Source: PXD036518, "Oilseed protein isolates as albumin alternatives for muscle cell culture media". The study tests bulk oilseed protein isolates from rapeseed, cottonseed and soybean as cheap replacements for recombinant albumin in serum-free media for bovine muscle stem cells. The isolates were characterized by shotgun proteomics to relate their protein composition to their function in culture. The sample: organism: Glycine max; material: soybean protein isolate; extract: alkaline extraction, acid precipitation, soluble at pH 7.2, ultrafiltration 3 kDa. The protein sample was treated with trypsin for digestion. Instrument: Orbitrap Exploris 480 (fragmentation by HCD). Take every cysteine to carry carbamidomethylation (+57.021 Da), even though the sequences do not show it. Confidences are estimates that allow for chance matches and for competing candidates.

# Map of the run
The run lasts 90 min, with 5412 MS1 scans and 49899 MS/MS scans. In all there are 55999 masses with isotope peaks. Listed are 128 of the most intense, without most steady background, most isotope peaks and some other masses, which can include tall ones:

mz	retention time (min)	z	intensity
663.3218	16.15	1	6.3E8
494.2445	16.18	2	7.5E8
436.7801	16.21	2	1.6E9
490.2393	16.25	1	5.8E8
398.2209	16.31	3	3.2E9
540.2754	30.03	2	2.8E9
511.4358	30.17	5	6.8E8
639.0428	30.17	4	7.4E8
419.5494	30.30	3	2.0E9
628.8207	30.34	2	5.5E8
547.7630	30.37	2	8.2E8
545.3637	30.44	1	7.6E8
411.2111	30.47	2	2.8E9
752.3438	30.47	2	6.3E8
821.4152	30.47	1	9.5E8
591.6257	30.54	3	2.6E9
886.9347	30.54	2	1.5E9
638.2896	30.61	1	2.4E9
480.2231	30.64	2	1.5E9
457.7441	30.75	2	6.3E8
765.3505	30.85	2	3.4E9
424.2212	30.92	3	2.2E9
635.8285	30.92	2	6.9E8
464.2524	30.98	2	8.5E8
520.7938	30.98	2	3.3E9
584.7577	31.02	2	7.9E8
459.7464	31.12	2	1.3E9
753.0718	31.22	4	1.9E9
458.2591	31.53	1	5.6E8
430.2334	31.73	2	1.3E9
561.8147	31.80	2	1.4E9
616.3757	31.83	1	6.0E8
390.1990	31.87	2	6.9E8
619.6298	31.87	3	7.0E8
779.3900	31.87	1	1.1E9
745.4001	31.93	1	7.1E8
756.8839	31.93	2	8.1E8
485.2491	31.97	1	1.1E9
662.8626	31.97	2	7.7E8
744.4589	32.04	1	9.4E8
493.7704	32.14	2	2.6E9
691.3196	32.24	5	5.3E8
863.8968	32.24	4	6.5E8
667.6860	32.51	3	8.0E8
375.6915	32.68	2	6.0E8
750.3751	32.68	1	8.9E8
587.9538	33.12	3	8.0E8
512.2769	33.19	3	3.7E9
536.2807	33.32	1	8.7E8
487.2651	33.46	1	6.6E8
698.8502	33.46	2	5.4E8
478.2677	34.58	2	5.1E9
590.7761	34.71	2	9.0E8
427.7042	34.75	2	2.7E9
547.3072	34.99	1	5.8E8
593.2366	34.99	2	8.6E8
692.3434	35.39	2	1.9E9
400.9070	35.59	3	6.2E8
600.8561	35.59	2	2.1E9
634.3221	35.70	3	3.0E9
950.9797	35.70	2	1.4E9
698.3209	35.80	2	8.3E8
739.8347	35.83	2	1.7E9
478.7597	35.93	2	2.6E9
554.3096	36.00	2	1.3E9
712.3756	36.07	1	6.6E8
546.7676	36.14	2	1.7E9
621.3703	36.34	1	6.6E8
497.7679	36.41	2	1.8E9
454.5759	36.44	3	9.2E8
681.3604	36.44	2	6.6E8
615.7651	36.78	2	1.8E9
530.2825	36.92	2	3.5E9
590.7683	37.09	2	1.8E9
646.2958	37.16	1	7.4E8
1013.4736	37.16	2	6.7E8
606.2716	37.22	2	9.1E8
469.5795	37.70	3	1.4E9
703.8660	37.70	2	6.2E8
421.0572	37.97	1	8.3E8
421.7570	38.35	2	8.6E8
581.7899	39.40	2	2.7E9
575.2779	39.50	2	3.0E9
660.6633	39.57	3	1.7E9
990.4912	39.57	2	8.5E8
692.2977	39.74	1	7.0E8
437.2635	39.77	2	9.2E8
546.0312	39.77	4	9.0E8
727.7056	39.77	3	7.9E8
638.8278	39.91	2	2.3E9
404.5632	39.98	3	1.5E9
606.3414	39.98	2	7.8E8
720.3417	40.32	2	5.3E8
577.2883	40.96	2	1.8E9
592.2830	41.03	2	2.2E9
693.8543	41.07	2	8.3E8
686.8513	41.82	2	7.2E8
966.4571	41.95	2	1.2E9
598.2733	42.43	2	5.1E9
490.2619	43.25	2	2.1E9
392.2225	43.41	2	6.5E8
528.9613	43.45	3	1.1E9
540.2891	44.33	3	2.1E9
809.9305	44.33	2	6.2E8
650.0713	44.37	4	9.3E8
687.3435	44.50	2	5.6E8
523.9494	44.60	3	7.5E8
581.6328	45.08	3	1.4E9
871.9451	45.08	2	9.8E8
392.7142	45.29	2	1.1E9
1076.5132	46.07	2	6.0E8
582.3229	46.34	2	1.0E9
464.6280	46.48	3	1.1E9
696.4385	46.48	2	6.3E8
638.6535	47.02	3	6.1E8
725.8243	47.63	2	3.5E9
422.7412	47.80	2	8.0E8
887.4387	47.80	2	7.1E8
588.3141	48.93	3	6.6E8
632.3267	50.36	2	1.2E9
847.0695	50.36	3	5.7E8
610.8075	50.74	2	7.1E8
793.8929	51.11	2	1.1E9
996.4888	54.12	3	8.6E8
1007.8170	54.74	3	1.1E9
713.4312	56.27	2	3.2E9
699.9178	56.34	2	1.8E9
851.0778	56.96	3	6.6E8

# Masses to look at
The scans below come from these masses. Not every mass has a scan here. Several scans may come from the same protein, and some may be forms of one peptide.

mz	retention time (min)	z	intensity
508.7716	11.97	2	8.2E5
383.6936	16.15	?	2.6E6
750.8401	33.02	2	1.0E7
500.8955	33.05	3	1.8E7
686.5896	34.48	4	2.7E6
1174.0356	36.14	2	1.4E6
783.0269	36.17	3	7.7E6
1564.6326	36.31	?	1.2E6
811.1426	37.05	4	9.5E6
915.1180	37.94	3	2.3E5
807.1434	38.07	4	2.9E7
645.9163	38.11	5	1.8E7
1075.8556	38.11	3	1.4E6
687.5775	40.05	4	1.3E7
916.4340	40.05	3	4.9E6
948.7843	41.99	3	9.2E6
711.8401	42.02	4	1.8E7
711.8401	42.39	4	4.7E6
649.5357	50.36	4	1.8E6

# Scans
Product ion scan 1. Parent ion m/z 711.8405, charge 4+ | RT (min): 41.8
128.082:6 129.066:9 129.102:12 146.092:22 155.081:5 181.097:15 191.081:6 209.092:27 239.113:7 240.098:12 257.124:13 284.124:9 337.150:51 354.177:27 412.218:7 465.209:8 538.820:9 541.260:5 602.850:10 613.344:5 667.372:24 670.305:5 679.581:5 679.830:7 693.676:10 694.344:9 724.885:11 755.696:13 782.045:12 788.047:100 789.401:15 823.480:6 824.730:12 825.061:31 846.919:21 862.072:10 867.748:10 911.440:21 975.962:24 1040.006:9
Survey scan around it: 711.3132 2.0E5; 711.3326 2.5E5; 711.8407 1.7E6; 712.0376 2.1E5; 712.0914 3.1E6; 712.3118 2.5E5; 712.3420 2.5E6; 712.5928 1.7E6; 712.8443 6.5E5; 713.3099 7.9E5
Assigned peaks: y20 3+ at 788.05; b3-H2O at 337.15; internal PQQ at 354.18; b2-H2O at 209.09; y16 2+ at 975.96; y11 2+ at 667.37; y15 2+ at 911.44; y14 2+ at 846.92; y13 2+ at 789.40; internal QQ at 257.12; y19 3+ at 755.70; y12 2+ at 724.89; y17 3+ at 693.68; y10 2+ at 602.85; y17 2+ at 1040.01; y9 2+ at 538.82; internal PGE at 284.12; b4-H2O at 465.21; y23 4+ 13C at 679.83; internal PGEK at 412.22; y7 at 823.48; internal PG at 155.08; internal PGEKEE at 670.31; y5 at 613.34; internal PGEKE at 541.26; y23 4+ at 679.58
First choice: EPQQPGEKEEDEDEQPRPIPFPRP
Reliability: 99%
Runners-up: -
Protein: Beta-conglycinin alpha subunit 1 (CG-3, P0DO16)

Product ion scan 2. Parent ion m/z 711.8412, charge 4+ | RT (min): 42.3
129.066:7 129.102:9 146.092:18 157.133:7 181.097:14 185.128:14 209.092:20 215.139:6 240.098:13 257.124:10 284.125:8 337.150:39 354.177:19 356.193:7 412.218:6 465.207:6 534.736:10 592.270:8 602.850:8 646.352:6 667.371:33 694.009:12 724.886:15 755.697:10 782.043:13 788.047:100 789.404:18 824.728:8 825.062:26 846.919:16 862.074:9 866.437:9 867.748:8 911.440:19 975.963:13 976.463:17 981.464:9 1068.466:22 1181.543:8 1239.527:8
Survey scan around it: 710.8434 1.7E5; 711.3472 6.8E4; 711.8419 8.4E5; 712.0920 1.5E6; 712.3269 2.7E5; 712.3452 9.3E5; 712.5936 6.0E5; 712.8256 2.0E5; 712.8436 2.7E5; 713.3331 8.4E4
Same precursor as scan 1 and at about the same time. The peaks in common include scan 1's y11 2+, y12 2+, y13 2+, y14 2+, y15 2+, y16 2+, y19 3+ and y20 3+.
Assigned peaks: y20 3+ at 788.05; b3-H2O at 337.15; y11 2+ at 667.37; b2-H2O at 209.09; internal PQQ at 354.18; y15 2+ at 911.44; y13 2+ at 789.40; y16 2+ 13C at 976.46; y14 2+ at 846.92; y12 2+ at 724.89; y16 2+ at 975.96; internal QQ at 257.12; y19 3+ at 755.70; y10 2+ at 602.85; internal PGE at 284.13; b4-H2O at 465.21; internal PGEK at 412.22
First choice: EPQQPGEKEEDEDEQPRPIPFPRP
Reliability: 90%
Runners-up: -
Protein: Beta-conglycinin alpha subunit 1 (CG-3, P0DO16)

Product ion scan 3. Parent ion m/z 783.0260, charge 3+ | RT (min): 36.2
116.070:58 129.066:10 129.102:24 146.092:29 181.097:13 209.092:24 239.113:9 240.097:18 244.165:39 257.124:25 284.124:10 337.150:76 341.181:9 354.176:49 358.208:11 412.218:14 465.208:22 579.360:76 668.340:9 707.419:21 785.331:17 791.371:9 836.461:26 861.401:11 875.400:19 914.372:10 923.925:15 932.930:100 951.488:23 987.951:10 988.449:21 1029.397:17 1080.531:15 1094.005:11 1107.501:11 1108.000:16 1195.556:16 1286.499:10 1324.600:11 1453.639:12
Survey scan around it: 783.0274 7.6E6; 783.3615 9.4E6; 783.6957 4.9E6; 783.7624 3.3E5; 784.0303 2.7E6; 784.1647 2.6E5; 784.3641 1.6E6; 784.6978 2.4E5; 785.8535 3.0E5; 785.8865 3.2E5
Assigned peaks: y16 2+ at 932.93; b3-H2O at 337.15; y5 at 579.36; y1 at 116.07; internal PQQ at 354.18; y7 at 836.46; internal QQ at 257.12; b2-H2O at 209.09; y8 at 951.49; b4-H2O at 465.21; y17-NH3 2+ at 988.45; y6 at 707.42; y15-H2O 2+ at 875.40; b19-NH3 2+ at 1108.00; y10 at 1195.56; y9 at 1080.53; y16-H2O 2+ at 923.93; internal PGEK at 412.22; y12 at 1453.64; y11 at 1324.60; b19-H2O 2+ at 1107.50; internal PGE at 284.12; y17-H2O 2+ at 987.95; y13 2+ at 791.37
First choice: EPQQPGEKEEDEDEQPRPIP
Reliability: 99%
Runners-up: -
Protein: Beta-conglycinin alpha subunit 1 (CG-3, P0DO16)

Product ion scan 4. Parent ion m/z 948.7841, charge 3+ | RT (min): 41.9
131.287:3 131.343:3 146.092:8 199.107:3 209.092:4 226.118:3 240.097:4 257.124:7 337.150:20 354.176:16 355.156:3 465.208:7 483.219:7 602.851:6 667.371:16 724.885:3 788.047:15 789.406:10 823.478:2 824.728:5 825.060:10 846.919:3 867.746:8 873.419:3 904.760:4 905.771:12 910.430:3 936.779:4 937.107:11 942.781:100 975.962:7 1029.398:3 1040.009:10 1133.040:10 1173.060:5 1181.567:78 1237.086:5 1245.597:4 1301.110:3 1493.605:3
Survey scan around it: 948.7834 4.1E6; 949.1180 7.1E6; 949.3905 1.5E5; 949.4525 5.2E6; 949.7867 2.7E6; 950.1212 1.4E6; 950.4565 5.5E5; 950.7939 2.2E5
The same neutral mass as scan 1, at another charge and at about the same time. Recurring here: scan 1's y7, y10 2+, y11 2+, y12 2+, y13 2+, y14 2+, y16 2+ and y17 2+.
Assigned peaks: precursor-H2O 3+ at 942.78; y20 2+ at 1181.57; b3-H2O at 337.15; y11 2+ at 667.37; internal PQQ at 354.18; y23 3+ at 905.77; y13 2+ at 789.41; y19 2+ at 1133.04; y17 2+ at 1040.01; b4 at 483.22; internal QQ at 257.12; b4-H2O at 465.21; y16 2+ at 975.96; y10 2+ at 602.85; y21-NH3 2+ at 1237.09; y20-NH3 2+ at 1173.06; y21 2+ at 1245.60; b2-H2O at 209.09; y22 3+ at 873.42; y14 2+ at 846.92; internal PQ at 226.12; y22-NH3 2+ at 1301.11; b3 at 355.16; y12 2+ at 724.89; a2 at 199.11; b13-H2O at 1493.61; y7 at 823.48
First choice: EPQQPGEKEEDEDEQPRPIPFPRP
Reliability: 90%
Runners-up: -
Protein: Beta-conglycinin alpha subunit 1 (CG-3, P0DO16)

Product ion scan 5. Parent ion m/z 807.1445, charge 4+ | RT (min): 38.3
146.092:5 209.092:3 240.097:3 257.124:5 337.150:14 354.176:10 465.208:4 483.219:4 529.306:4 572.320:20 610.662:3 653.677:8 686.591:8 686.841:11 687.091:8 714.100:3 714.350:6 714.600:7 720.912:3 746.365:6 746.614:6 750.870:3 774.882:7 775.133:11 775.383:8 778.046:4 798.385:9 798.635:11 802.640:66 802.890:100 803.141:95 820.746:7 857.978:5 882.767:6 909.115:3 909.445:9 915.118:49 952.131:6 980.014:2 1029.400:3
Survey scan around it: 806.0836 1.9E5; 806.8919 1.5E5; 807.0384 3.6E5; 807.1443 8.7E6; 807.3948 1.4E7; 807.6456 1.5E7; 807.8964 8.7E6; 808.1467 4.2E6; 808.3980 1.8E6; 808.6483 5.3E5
Relative to scan 2, this peptide measures about 381.21 Da heavier. Moved by the same mass, divided by the ion's charge: that scan's y11 2+ to 857.98 (y14 2+ here), y13 2+ to 980.01 (y16 2+ here), y19 3+ to 882.77 (y22 3+ here), y20 3+ to 915.12 (y23 3+ here).
Assigned peaks: precursor-NH3 4+ at 802.89; precursor-NH3 4+ 13C at 803.14; precursor-H2O 4+ at 802.64; y23 3+ at 915.12; y14 3+ at 572.32; b3-H2O at 337.15; y26 4+ 13C at 775.13; internal PQQ at 354.18; y16 3+ at 653.68; y26 4+ 13C2 at 775.38; y26 4+ at 774.88; y20 3+ at 820.75; y22 3+ at 882.77; internal QQ at 257.12; y14 2+ at 857.98; b4 at 483.22; b4-H2O at 465.21; y13 3+ at 529.31; y19 3+ at 778.05; y15 3+ at 610.66; b2-H2O at 209.09; y12-NH3 2+ at 720.91; y16 2+ at 980.01
First choice: EPQQPGEKEEDEDEQPRPIPFPRPQPR
Reliability: 90%
Runners-up: -
Protein: Beta-conglycinin alpha subunit 1 (CG-3, P0DO16)

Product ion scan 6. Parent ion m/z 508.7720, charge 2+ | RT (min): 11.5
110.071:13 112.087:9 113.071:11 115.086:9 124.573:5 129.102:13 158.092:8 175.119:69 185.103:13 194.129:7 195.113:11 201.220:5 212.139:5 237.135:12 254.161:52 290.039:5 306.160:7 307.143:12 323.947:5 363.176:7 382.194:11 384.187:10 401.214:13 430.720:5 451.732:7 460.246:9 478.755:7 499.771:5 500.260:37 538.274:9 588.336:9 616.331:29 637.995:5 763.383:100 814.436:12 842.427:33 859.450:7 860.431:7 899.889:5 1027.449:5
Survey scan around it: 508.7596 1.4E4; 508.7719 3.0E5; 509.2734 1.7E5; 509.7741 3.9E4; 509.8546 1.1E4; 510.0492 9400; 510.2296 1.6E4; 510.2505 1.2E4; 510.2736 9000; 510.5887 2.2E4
Assigned peaks: y6 at 763.38; y1 at 175.12; b2 at 254.16; precursor-NH3 2+ at 500.26; b7 at 842.43; b5 at 616.33; immonium H at 110.07; y3 at 401.21; a7 at 814.44; b2-NH3 at 237.14; y6 2+ at 382.19; y3-NH3 at 384.19; a5 at 588.34; y4 at 538.27; immonium R-NH3 at 112.09; y7 2+ at 460.25; y1-NH3 at 158.09; y7-NH3 2+ at 451.73; internal PQH at 363.18; precursor-H2O 2+ at 499.77
First choice: PRPQHPER
Reliability: 98%
Runners-up: -
Protein: Beta-conglycinin alpha subunit 1 (CG-3, P0DO16) (or a close relative)

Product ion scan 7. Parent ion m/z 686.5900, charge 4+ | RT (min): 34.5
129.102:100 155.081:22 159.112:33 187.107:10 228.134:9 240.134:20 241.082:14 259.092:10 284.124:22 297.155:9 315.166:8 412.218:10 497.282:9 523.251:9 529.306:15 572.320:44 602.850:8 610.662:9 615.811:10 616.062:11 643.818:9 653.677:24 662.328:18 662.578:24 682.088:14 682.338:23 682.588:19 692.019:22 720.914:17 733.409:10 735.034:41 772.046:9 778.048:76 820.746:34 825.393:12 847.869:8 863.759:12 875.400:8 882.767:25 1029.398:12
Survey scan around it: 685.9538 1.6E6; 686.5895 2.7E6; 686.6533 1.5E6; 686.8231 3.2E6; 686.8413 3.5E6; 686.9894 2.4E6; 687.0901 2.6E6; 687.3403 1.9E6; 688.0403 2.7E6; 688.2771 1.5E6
Relative to scan 5, this peptide measures about 482.22 Da lighter. The peaks in common include scan 5's y13 3+, y14 3+, y15 3+, y16 3+, y19 3+, y20 3+ and y22 3+.
Assigned peaks: y19 3+ at 778.05; y14 3+ at 572.32; y18 3+ at 735.03; y20 3+ at 820.75; y22 3+ at 882.77; y16 3+ at 653.68; y22 4+ 13C at 662.58; precursor-NH3 4+ at 682.34; y17 3+ at 692.02; b3 at 284.12; b2 at 155.08; precursor-NH3 4+ 13C at 682.59; y22 4+ at 662.33; y12-NH3 2+ at 720.91; y13 3+ at 529.31; precursor-H2O 4+ at 682.09; internal EE-H2O at 241.08; b9 at 1029.40; y21 3+ at 863.76; y20 4+ 13C at 616.06; y20 4+ at 615.81; y6-NH3 at 733.41; b4 at 412.22; internal EE at 259.09; y4 at 497.28; internal GEK-H2O at 297.16; y15 3+ at 610.66; b5-H2O at 523.25; y10 2+ at 602.85; internal GEK at 315.17; b15 2+ at 875.40
First choice: PGEKEEDEDEQPRPIPFPRPQPR
Reliability: 99%
Runners-up: -
Protein: Beta-conglycinin alpha subunit 1 (CG-3, P0DO16)

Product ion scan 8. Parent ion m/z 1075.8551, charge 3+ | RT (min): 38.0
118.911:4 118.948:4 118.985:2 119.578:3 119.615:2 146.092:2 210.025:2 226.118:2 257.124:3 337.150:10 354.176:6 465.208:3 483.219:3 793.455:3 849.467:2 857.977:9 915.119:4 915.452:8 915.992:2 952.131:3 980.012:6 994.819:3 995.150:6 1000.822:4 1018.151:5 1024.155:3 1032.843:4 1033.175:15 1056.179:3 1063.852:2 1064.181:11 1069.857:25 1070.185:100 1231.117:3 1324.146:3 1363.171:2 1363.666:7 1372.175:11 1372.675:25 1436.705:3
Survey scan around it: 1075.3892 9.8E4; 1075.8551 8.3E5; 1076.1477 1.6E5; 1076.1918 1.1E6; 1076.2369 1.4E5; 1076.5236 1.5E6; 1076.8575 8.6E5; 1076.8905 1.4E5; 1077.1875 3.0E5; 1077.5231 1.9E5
Same neutral mass as scan 5, in a different charge state and at about the same time. Shared peaks include that scan's b4, y14 2+ and y16 2+.
Assigned peaks: precursor-NH3 3+ at 1070.19; y23 2+ 13C at 1372.68; precursor-H2O 3+ at 1069.86; y23 2+ at 1372.18; b3-H2O at 337.15; y14 2+ at 857.98; y23-NH3 2+ at 1363.67; internal PQQ at 354.18; y16 2+ at 980.01; y26 3+ at 1032.84; b4 at 483.22; y13 2+ at 793.46; internal QQ at 257.12; b4-H2O at 465.21; y14-NH3 2+ at 849.47; y23-H2O 2+ at 1363.17; internal PQ at 226.12
First choice: EPQQPGEKEEDEDEQPRPIPFPRPQPR
Reliability: 60%
Runners-up: -
Protein: Beta-conglycinin alpha subunit 1 (CG-3, P0DO16), if the peptide is right

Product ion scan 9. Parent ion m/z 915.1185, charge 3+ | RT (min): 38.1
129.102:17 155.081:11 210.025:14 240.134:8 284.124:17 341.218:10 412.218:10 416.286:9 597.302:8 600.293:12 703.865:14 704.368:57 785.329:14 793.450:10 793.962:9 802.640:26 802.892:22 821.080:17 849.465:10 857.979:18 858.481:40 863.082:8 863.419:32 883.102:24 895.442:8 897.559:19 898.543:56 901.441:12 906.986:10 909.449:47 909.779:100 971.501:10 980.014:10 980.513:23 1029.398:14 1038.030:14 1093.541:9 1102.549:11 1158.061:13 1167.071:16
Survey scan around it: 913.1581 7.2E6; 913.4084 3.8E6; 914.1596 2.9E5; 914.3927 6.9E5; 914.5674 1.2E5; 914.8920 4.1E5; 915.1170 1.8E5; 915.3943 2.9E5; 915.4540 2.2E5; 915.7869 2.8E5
Same neutral mass as scan 7, in a different charge state, but 4 min later. The peaks in common include that scan's b2, b3, b4 and b9.
Assigned peaks: precursor-NH3 3+ 13C at 909.78; precursor-NH3 3+ at 909.45; y14 2+ at 857.98; b3 at 284.12; b7 at 785.33; b9 at 1029.40; y19-NH3 2+ at 1158.06; b2 at 155.08; y14-NH3 2+ at 849.47; y16 2+ at 980.01; y16-NH3 2+ at 971.50; y13 2+ at 793.45; b4 at 412.22; y18-NH3 2+ at 1093.54
First choice: PGEKEEDEDEQPRPIPFPRPQPR
Reliability: 90%
Runners-up: -
Protein: Beta-conglycinin alpha subunit 1 (CG-3, P0DO16)

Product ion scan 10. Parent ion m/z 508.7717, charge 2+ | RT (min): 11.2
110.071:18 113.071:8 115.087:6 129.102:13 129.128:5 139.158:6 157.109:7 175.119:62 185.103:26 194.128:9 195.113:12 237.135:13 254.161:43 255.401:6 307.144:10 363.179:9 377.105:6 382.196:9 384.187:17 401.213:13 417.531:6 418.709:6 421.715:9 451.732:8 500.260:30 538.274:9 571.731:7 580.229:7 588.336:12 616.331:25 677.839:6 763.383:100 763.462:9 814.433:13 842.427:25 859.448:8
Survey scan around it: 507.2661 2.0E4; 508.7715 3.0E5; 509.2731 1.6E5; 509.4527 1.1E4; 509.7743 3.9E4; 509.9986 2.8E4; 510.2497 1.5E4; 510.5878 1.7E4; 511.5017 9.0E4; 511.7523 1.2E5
Same precursor as scan 6 and at about the same time. The peaks in common include scan 6's b2, b5, b7, y1, y3, y4, y6 and y6 2+.
Assigned peaks: y6 at 763.38; y1 at 175.12; b2 at 254.16; precursor-NH3 2+ at 500.26; b7 at 842.43; b5 at 616.33; immonium H at 110.07; y3-NH3 at 384.19; y3 at 401.21; b2-NH3 at 237.14; a7 at 814.43; a5 at 588.34; y6 2+ at 382.20; internal PQH at 363.18; b7 2+ at 421.72; y4 at 538.27; y7-NH3 2+ at 451.73; y1-H2O at 157.11
First choice: PRPQHPER
Reliability: 95%
Runners-up: -
Protein: Beta-conglycinin alpha subunit 1 (CG-3, P0DO16) (or a close relative)

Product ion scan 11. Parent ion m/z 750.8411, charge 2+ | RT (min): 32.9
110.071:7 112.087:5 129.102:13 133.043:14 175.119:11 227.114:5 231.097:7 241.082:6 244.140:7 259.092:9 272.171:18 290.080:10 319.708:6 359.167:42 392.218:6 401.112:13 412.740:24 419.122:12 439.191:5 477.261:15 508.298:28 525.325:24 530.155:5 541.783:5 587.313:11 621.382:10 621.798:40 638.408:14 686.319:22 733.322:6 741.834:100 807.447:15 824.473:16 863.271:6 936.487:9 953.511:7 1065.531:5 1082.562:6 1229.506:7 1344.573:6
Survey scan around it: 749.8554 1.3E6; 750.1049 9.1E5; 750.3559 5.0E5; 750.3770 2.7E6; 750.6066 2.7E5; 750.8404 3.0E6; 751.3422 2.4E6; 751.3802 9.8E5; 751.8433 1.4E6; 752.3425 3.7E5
Assigned peaks: precursor-H2O 2+ at 741.83; y10 2+ at 621.80; y4-NH3 at 508.30; y7 2+ at 412.74; y4 at 525.33; y11 2+ at 686.32; y2 at 272.17; y7 at 824.47; y7-NH3 at 807.45; y8 2+ at 477.26; immonium C(cam) at 133.04; y5 at 638.41; b3-H2O at 401.11; b3 at 419.12; y1 at 175.12; internal EC at 290.08; y5-NH3 at 621.38; y8-NH3 at 936.49; b2 at 259.09; y8 at 953.51; b10 at 1229.51; a2 at 231.10; b2-H2O at 241.08; y9 at 1082.56; b7 at 863.27; y9-NH3 at 1065.53; b4-H2O at 530.16; immonium R-NH3 at 112.09; y9 2+ at 541.78
First choice: EECEEGEIPRPR
Reliability: 99%
Runners-up: -
Protein: Beta-conglycinin alpha subunit 1 (CG-3, P0DO16)

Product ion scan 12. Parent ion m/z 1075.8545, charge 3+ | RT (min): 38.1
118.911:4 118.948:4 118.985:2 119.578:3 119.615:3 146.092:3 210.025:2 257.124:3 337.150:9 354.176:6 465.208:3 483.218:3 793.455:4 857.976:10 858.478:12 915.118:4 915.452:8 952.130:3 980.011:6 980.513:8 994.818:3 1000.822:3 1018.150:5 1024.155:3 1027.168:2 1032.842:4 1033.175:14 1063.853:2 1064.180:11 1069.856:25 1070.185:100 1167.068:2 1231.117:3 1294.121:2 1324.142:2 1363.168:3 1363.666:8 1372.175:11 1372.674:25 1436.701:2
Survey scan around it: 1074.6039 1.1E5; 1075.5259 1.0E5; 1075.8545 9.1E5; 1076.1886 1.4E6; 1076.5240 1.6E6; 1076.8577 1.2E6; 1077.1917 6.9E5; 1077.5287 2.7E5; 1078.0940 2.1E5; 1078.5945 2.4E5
The same neutral mass as scan 5, at another charge and at about the same time. Recurring here: that scan's b4, y14 2+ and y16 2+.
Assigned peaks: precursor-NH3 3+ at 1070.19; y23 2+ 13C at 1372.67; precursor-H2O 3+ at 1069.86; y26 3+ 13C at 1033.18; y14 2+ 13C at 858.48; y23 2+ at 1372.18; y14 2+ at 857.98; b3-H2O at 337.15; y23-NH3 2+ at 1363.67; y16 2+ 13C at 980.51; internal PQQ at 354.18; y16 2+ at 980.01; y26 3+ at 1032.84; y13 2+ at 793.46; b4 at 483.22; internal QQ at 257.12; y23-H2O 2+ at 1363.17; b4-H2O at 465.21
First choice: EPQQPGEKEEDEDEQPRPIPFPRPQPR
Reliability: 60%
Runners-up: -
Protein: Beta-conglycinin alpha subunit 1 (CG-3, P0DO16), if the peptide is right

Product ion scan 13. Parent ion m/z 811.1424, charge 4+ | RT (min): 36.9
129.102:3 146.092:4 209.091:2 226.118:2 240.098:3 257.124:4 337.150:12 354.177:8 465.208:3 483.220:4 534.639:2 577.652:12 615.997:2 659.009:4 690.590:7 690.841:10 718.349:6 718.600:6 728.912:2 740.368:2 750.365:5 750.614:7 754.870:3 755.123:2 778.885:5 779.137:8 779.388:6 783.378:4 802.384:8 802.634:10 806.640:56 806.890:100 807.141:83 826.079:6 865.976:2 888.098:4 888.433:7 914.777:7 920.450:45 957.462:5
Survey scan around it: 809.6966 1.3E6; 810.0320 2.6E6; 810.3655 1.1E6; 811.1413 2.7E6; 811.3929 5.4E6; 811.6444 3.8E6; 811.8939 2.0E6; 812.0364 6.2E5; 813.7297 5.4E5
Assigned peaks: -
First choice: not identified

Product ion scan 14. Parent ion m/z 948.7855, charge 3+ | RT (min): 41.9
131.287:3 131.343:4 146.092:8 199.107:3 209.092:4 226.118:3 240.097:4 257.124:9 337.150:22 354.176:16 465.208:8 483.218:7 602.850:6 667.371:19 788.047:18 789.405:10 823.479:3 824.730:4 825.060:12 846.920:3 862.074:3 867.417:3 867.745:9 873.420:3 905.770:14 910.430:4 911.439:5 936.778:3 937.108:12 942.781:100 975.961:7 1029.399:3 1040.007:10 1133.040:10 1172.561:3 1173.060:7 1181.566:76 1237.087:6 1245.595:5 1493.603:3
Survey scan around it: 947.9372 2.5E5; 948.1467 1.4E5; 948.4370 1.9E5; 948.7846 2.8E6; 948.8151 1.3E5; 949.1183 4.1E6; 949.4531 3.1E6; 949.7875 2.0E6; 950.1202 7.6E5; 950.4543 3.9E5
Same neutral mass as scan 2, at another charge and at about the same time. Recurring here: that scan's y10 2+, y11 2+, y13 2+, y14 2+, y15 2+ and y16 2+.
Assigned peaks: precursor-H2O 3+ at 942.78; y20 2+ at 1181.57; b3-H2O at 337.15; y11 2+ at 667.37; internal PQQ at 354.18; y23 3+ at 905.77; y17 2+ at 1040.01; y19 2+ at 1133.04; y13 2+ at 789.41; internal QQ at 257.12; b4-H2O at 465.21; b4 at 483.22; y16 2+ at 975.96; y20-NH3 2+ at 1173.06; y10 2+ at 602.85; y21-NH3 2+ at 1237.09; y15 2+ at 911.44; y21 2+ at 1245.60; b2-H2O at 209.09; internal PQ at 226.12; a2 at 199.11; y7 at 823.48; y22 3+ at 873.42; b13-H2O at 1493.60; y20-H2O 2+ at 1172.56; y14 2+ at 846.92
First choice: EPQQPGEKEEDEDEQPRPIPFPRP
Reliability: 90%
Runners-up: -
Protein: Beta-conglycinin alpha subunit 1 (CG-3, P0DO16)

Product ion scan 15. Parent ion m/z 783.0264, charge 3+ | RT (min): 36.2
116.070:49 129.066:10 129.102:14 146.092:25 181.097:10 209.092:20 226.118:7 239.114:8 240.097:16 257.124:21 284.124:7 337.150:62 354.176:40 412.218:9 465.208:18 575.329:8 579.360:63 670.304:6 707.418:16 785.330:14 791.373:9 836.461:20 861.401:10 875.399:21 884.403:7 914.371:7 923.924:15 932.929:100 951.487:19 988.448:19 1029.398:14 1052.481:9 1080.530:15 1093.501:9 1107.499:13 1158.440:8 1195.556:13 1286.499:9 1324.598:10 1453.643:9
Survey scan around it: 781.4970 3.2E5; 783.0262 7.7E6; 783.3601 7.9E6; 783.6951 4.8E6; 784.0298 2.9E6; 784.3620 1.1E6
The same precursor as scan 3 and at about the same time. The peaks in common include that scan's y7, y8, y9, y10, y11, y12, y13 2+ and y16 2+.
Assigned peaks: y16 2+ at 932.93; y5 at 579.36; b3-H2O at 337.15; y1 at 116.07; internal PQQ at 354.18; internal QQ at 257.12; y15-H2O 2+ at 875.40; y7 at 836.46; b2-H2O at 209.09; y17-NH3 2+ at 988.45; y8 at 951.49; b4-H2O at 465.21; y6 at 707.42; y16-H2O 2+ at 923.92; y9 at 1080.53; y10 at 1195.56; b19-H2O 2+ at 1107.50; y11 at 1324.60; y12 at 1453.64; internal PGEK at 412.22; y18-NH3 2+ at 1052.48; y13 2+ at 791.37; y15 2+ at 884.40; internal PGE at 284.12; internal PQ at 226.12; internal PGEKEE at 670.30
First choice: EPQQPGEKEEDEDEQPRPIP
Reliability: 99%
Runners-up: -
Protein: Beta-conglycinin alpha subunit 1 (CG-3, P0DO16)

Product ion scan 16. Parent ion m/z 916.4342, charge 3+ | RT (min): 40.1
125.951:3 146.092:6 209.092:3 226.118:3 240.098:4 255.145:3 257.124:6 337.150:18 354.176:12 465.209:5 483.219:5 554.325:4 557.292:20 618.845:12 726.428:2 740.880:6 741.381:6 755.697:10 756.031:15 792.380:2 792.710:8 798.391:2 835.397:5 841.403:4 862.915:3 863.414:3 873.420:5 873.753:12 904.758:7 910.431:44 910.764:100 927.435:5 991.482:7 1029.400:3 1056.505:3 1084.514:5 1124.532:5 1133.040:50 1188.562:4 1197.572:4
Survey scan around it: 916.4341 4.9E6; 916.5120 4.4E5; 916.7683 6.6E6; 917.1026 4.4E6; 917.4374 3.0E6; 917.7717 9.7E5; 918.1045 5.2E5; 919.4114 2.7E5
Compared with scan 4, the neutral mass is about 97.05 Da lighter. Shared peaks include scan 4's b4. Moved by the same mass, divided by the ion's charge: that scan's y7 to 726.43 (y6 here), y10 2+ to 554.33 (y9 2+ here), y11 2+ to 618.85 (y10 2+ here), y13 2+ to 740.88 (y12 2+ here), y14 2+ to 798.39 (y13 2+ here).
Assigned peaks: precursor-NH3 3+ at 910.76; y19 2+ at 1133.04; precursor-H2O 3+ at 910.43; b3-H2O at 337.15; y10 2+ at 618.85; internal PQQ at 354.18; y22 3+ 13C at 873.75; y16 2+ at 991.48; internal QQ at 257.12; y12 2+ 13C at 741.38; y12 2+ at 740.88; y22 3+ at 873.42; b4-H2O at 465.21; y19-NH3 2+ at 1124.53; y15 2+ at 927.44; b4 at 483.22; y18 2+ at 1084.51; y20-NH3 2+ at 1188.56; y9 2+ at 554.33; y14 2+ 13C at 863.41; b2-H2O at 209.09; internal PQ at 226.12; y2-NH3 at 255.15; y14 2+ at 862.92; y13 2+ at 798.39; y6 at 726.43
First choice: EPQQPGEKEEDEDEQPRPIPFPR
Reliability: 90%
Runners-up: -
Protein: Beta-conglycinin alpha subunit 1 (CG-3, P0DO16)

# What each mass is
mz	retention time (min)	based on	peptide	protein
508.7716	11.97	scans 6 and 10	PRPQHPER	CG-3 (or a close relative)
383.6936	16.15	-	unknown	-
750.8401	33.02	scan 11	EECEEGEIPRPR	CG-3
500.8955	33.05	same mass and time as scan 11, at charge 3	EECEEGEIPRPR	CG-3
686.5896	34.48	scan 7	PGEKEEDEDEQPRPIPFPRPQPR	CG-3
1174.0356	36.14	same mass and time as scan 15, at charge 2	EPQQPGEKEEDEDEQPRPIP	CG-3
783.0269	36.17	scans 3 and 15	EPQQPGEKEEDEDEQPRPIP	CG-3
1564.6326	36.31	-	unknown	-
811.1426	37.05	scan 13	unknown	-
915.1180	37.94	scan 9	PGEKEEDEDEQPRPIPFPRPQPR	CG-3
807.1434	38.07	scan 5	EPQQPGEKEEDEDEQPRPIPFPRPQPR	CG-3
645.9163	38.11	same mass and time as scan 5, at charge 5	EPQQPGEKEEDEDEQPRPIPFPRPQPR	CG-3
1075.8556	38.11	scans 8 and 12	EPQQPGEKEEDEDEQPRPIPFPRPQPR (uncertain)	CG-3, if the peptide is right
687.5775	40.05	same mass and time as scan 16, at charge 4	EPQQPGEKEEDEDEQPRPIPFPR	CG-3
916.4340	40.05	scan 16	EPQQPGEKEEDEDEQPRPIPFPR	CG-3
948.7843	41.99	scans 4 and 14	EPQQPGEKEEDEDEQPRPIPFPRP	CG-3
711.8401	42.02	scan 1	EPQQPGEKEEDEDEQPRPIPFPRP	CG-3
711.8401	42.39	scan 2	EPQQPGEKEEDEDEQPRPIPFPRP	CG-3
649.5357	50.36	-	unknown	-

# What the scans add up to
- Scans 1, 2, 3, 4, 5, 6, 7, 9, 10, 11, 14, 15 and 16: 7 peptides of Beta-conglycinin alpha subunit 1 (CG-3, P0DO16). These scans cover residues 66-112 of its 605 residues. 1 of the peptides could also come from a close relative. Scans 8 and 12 may belong here too.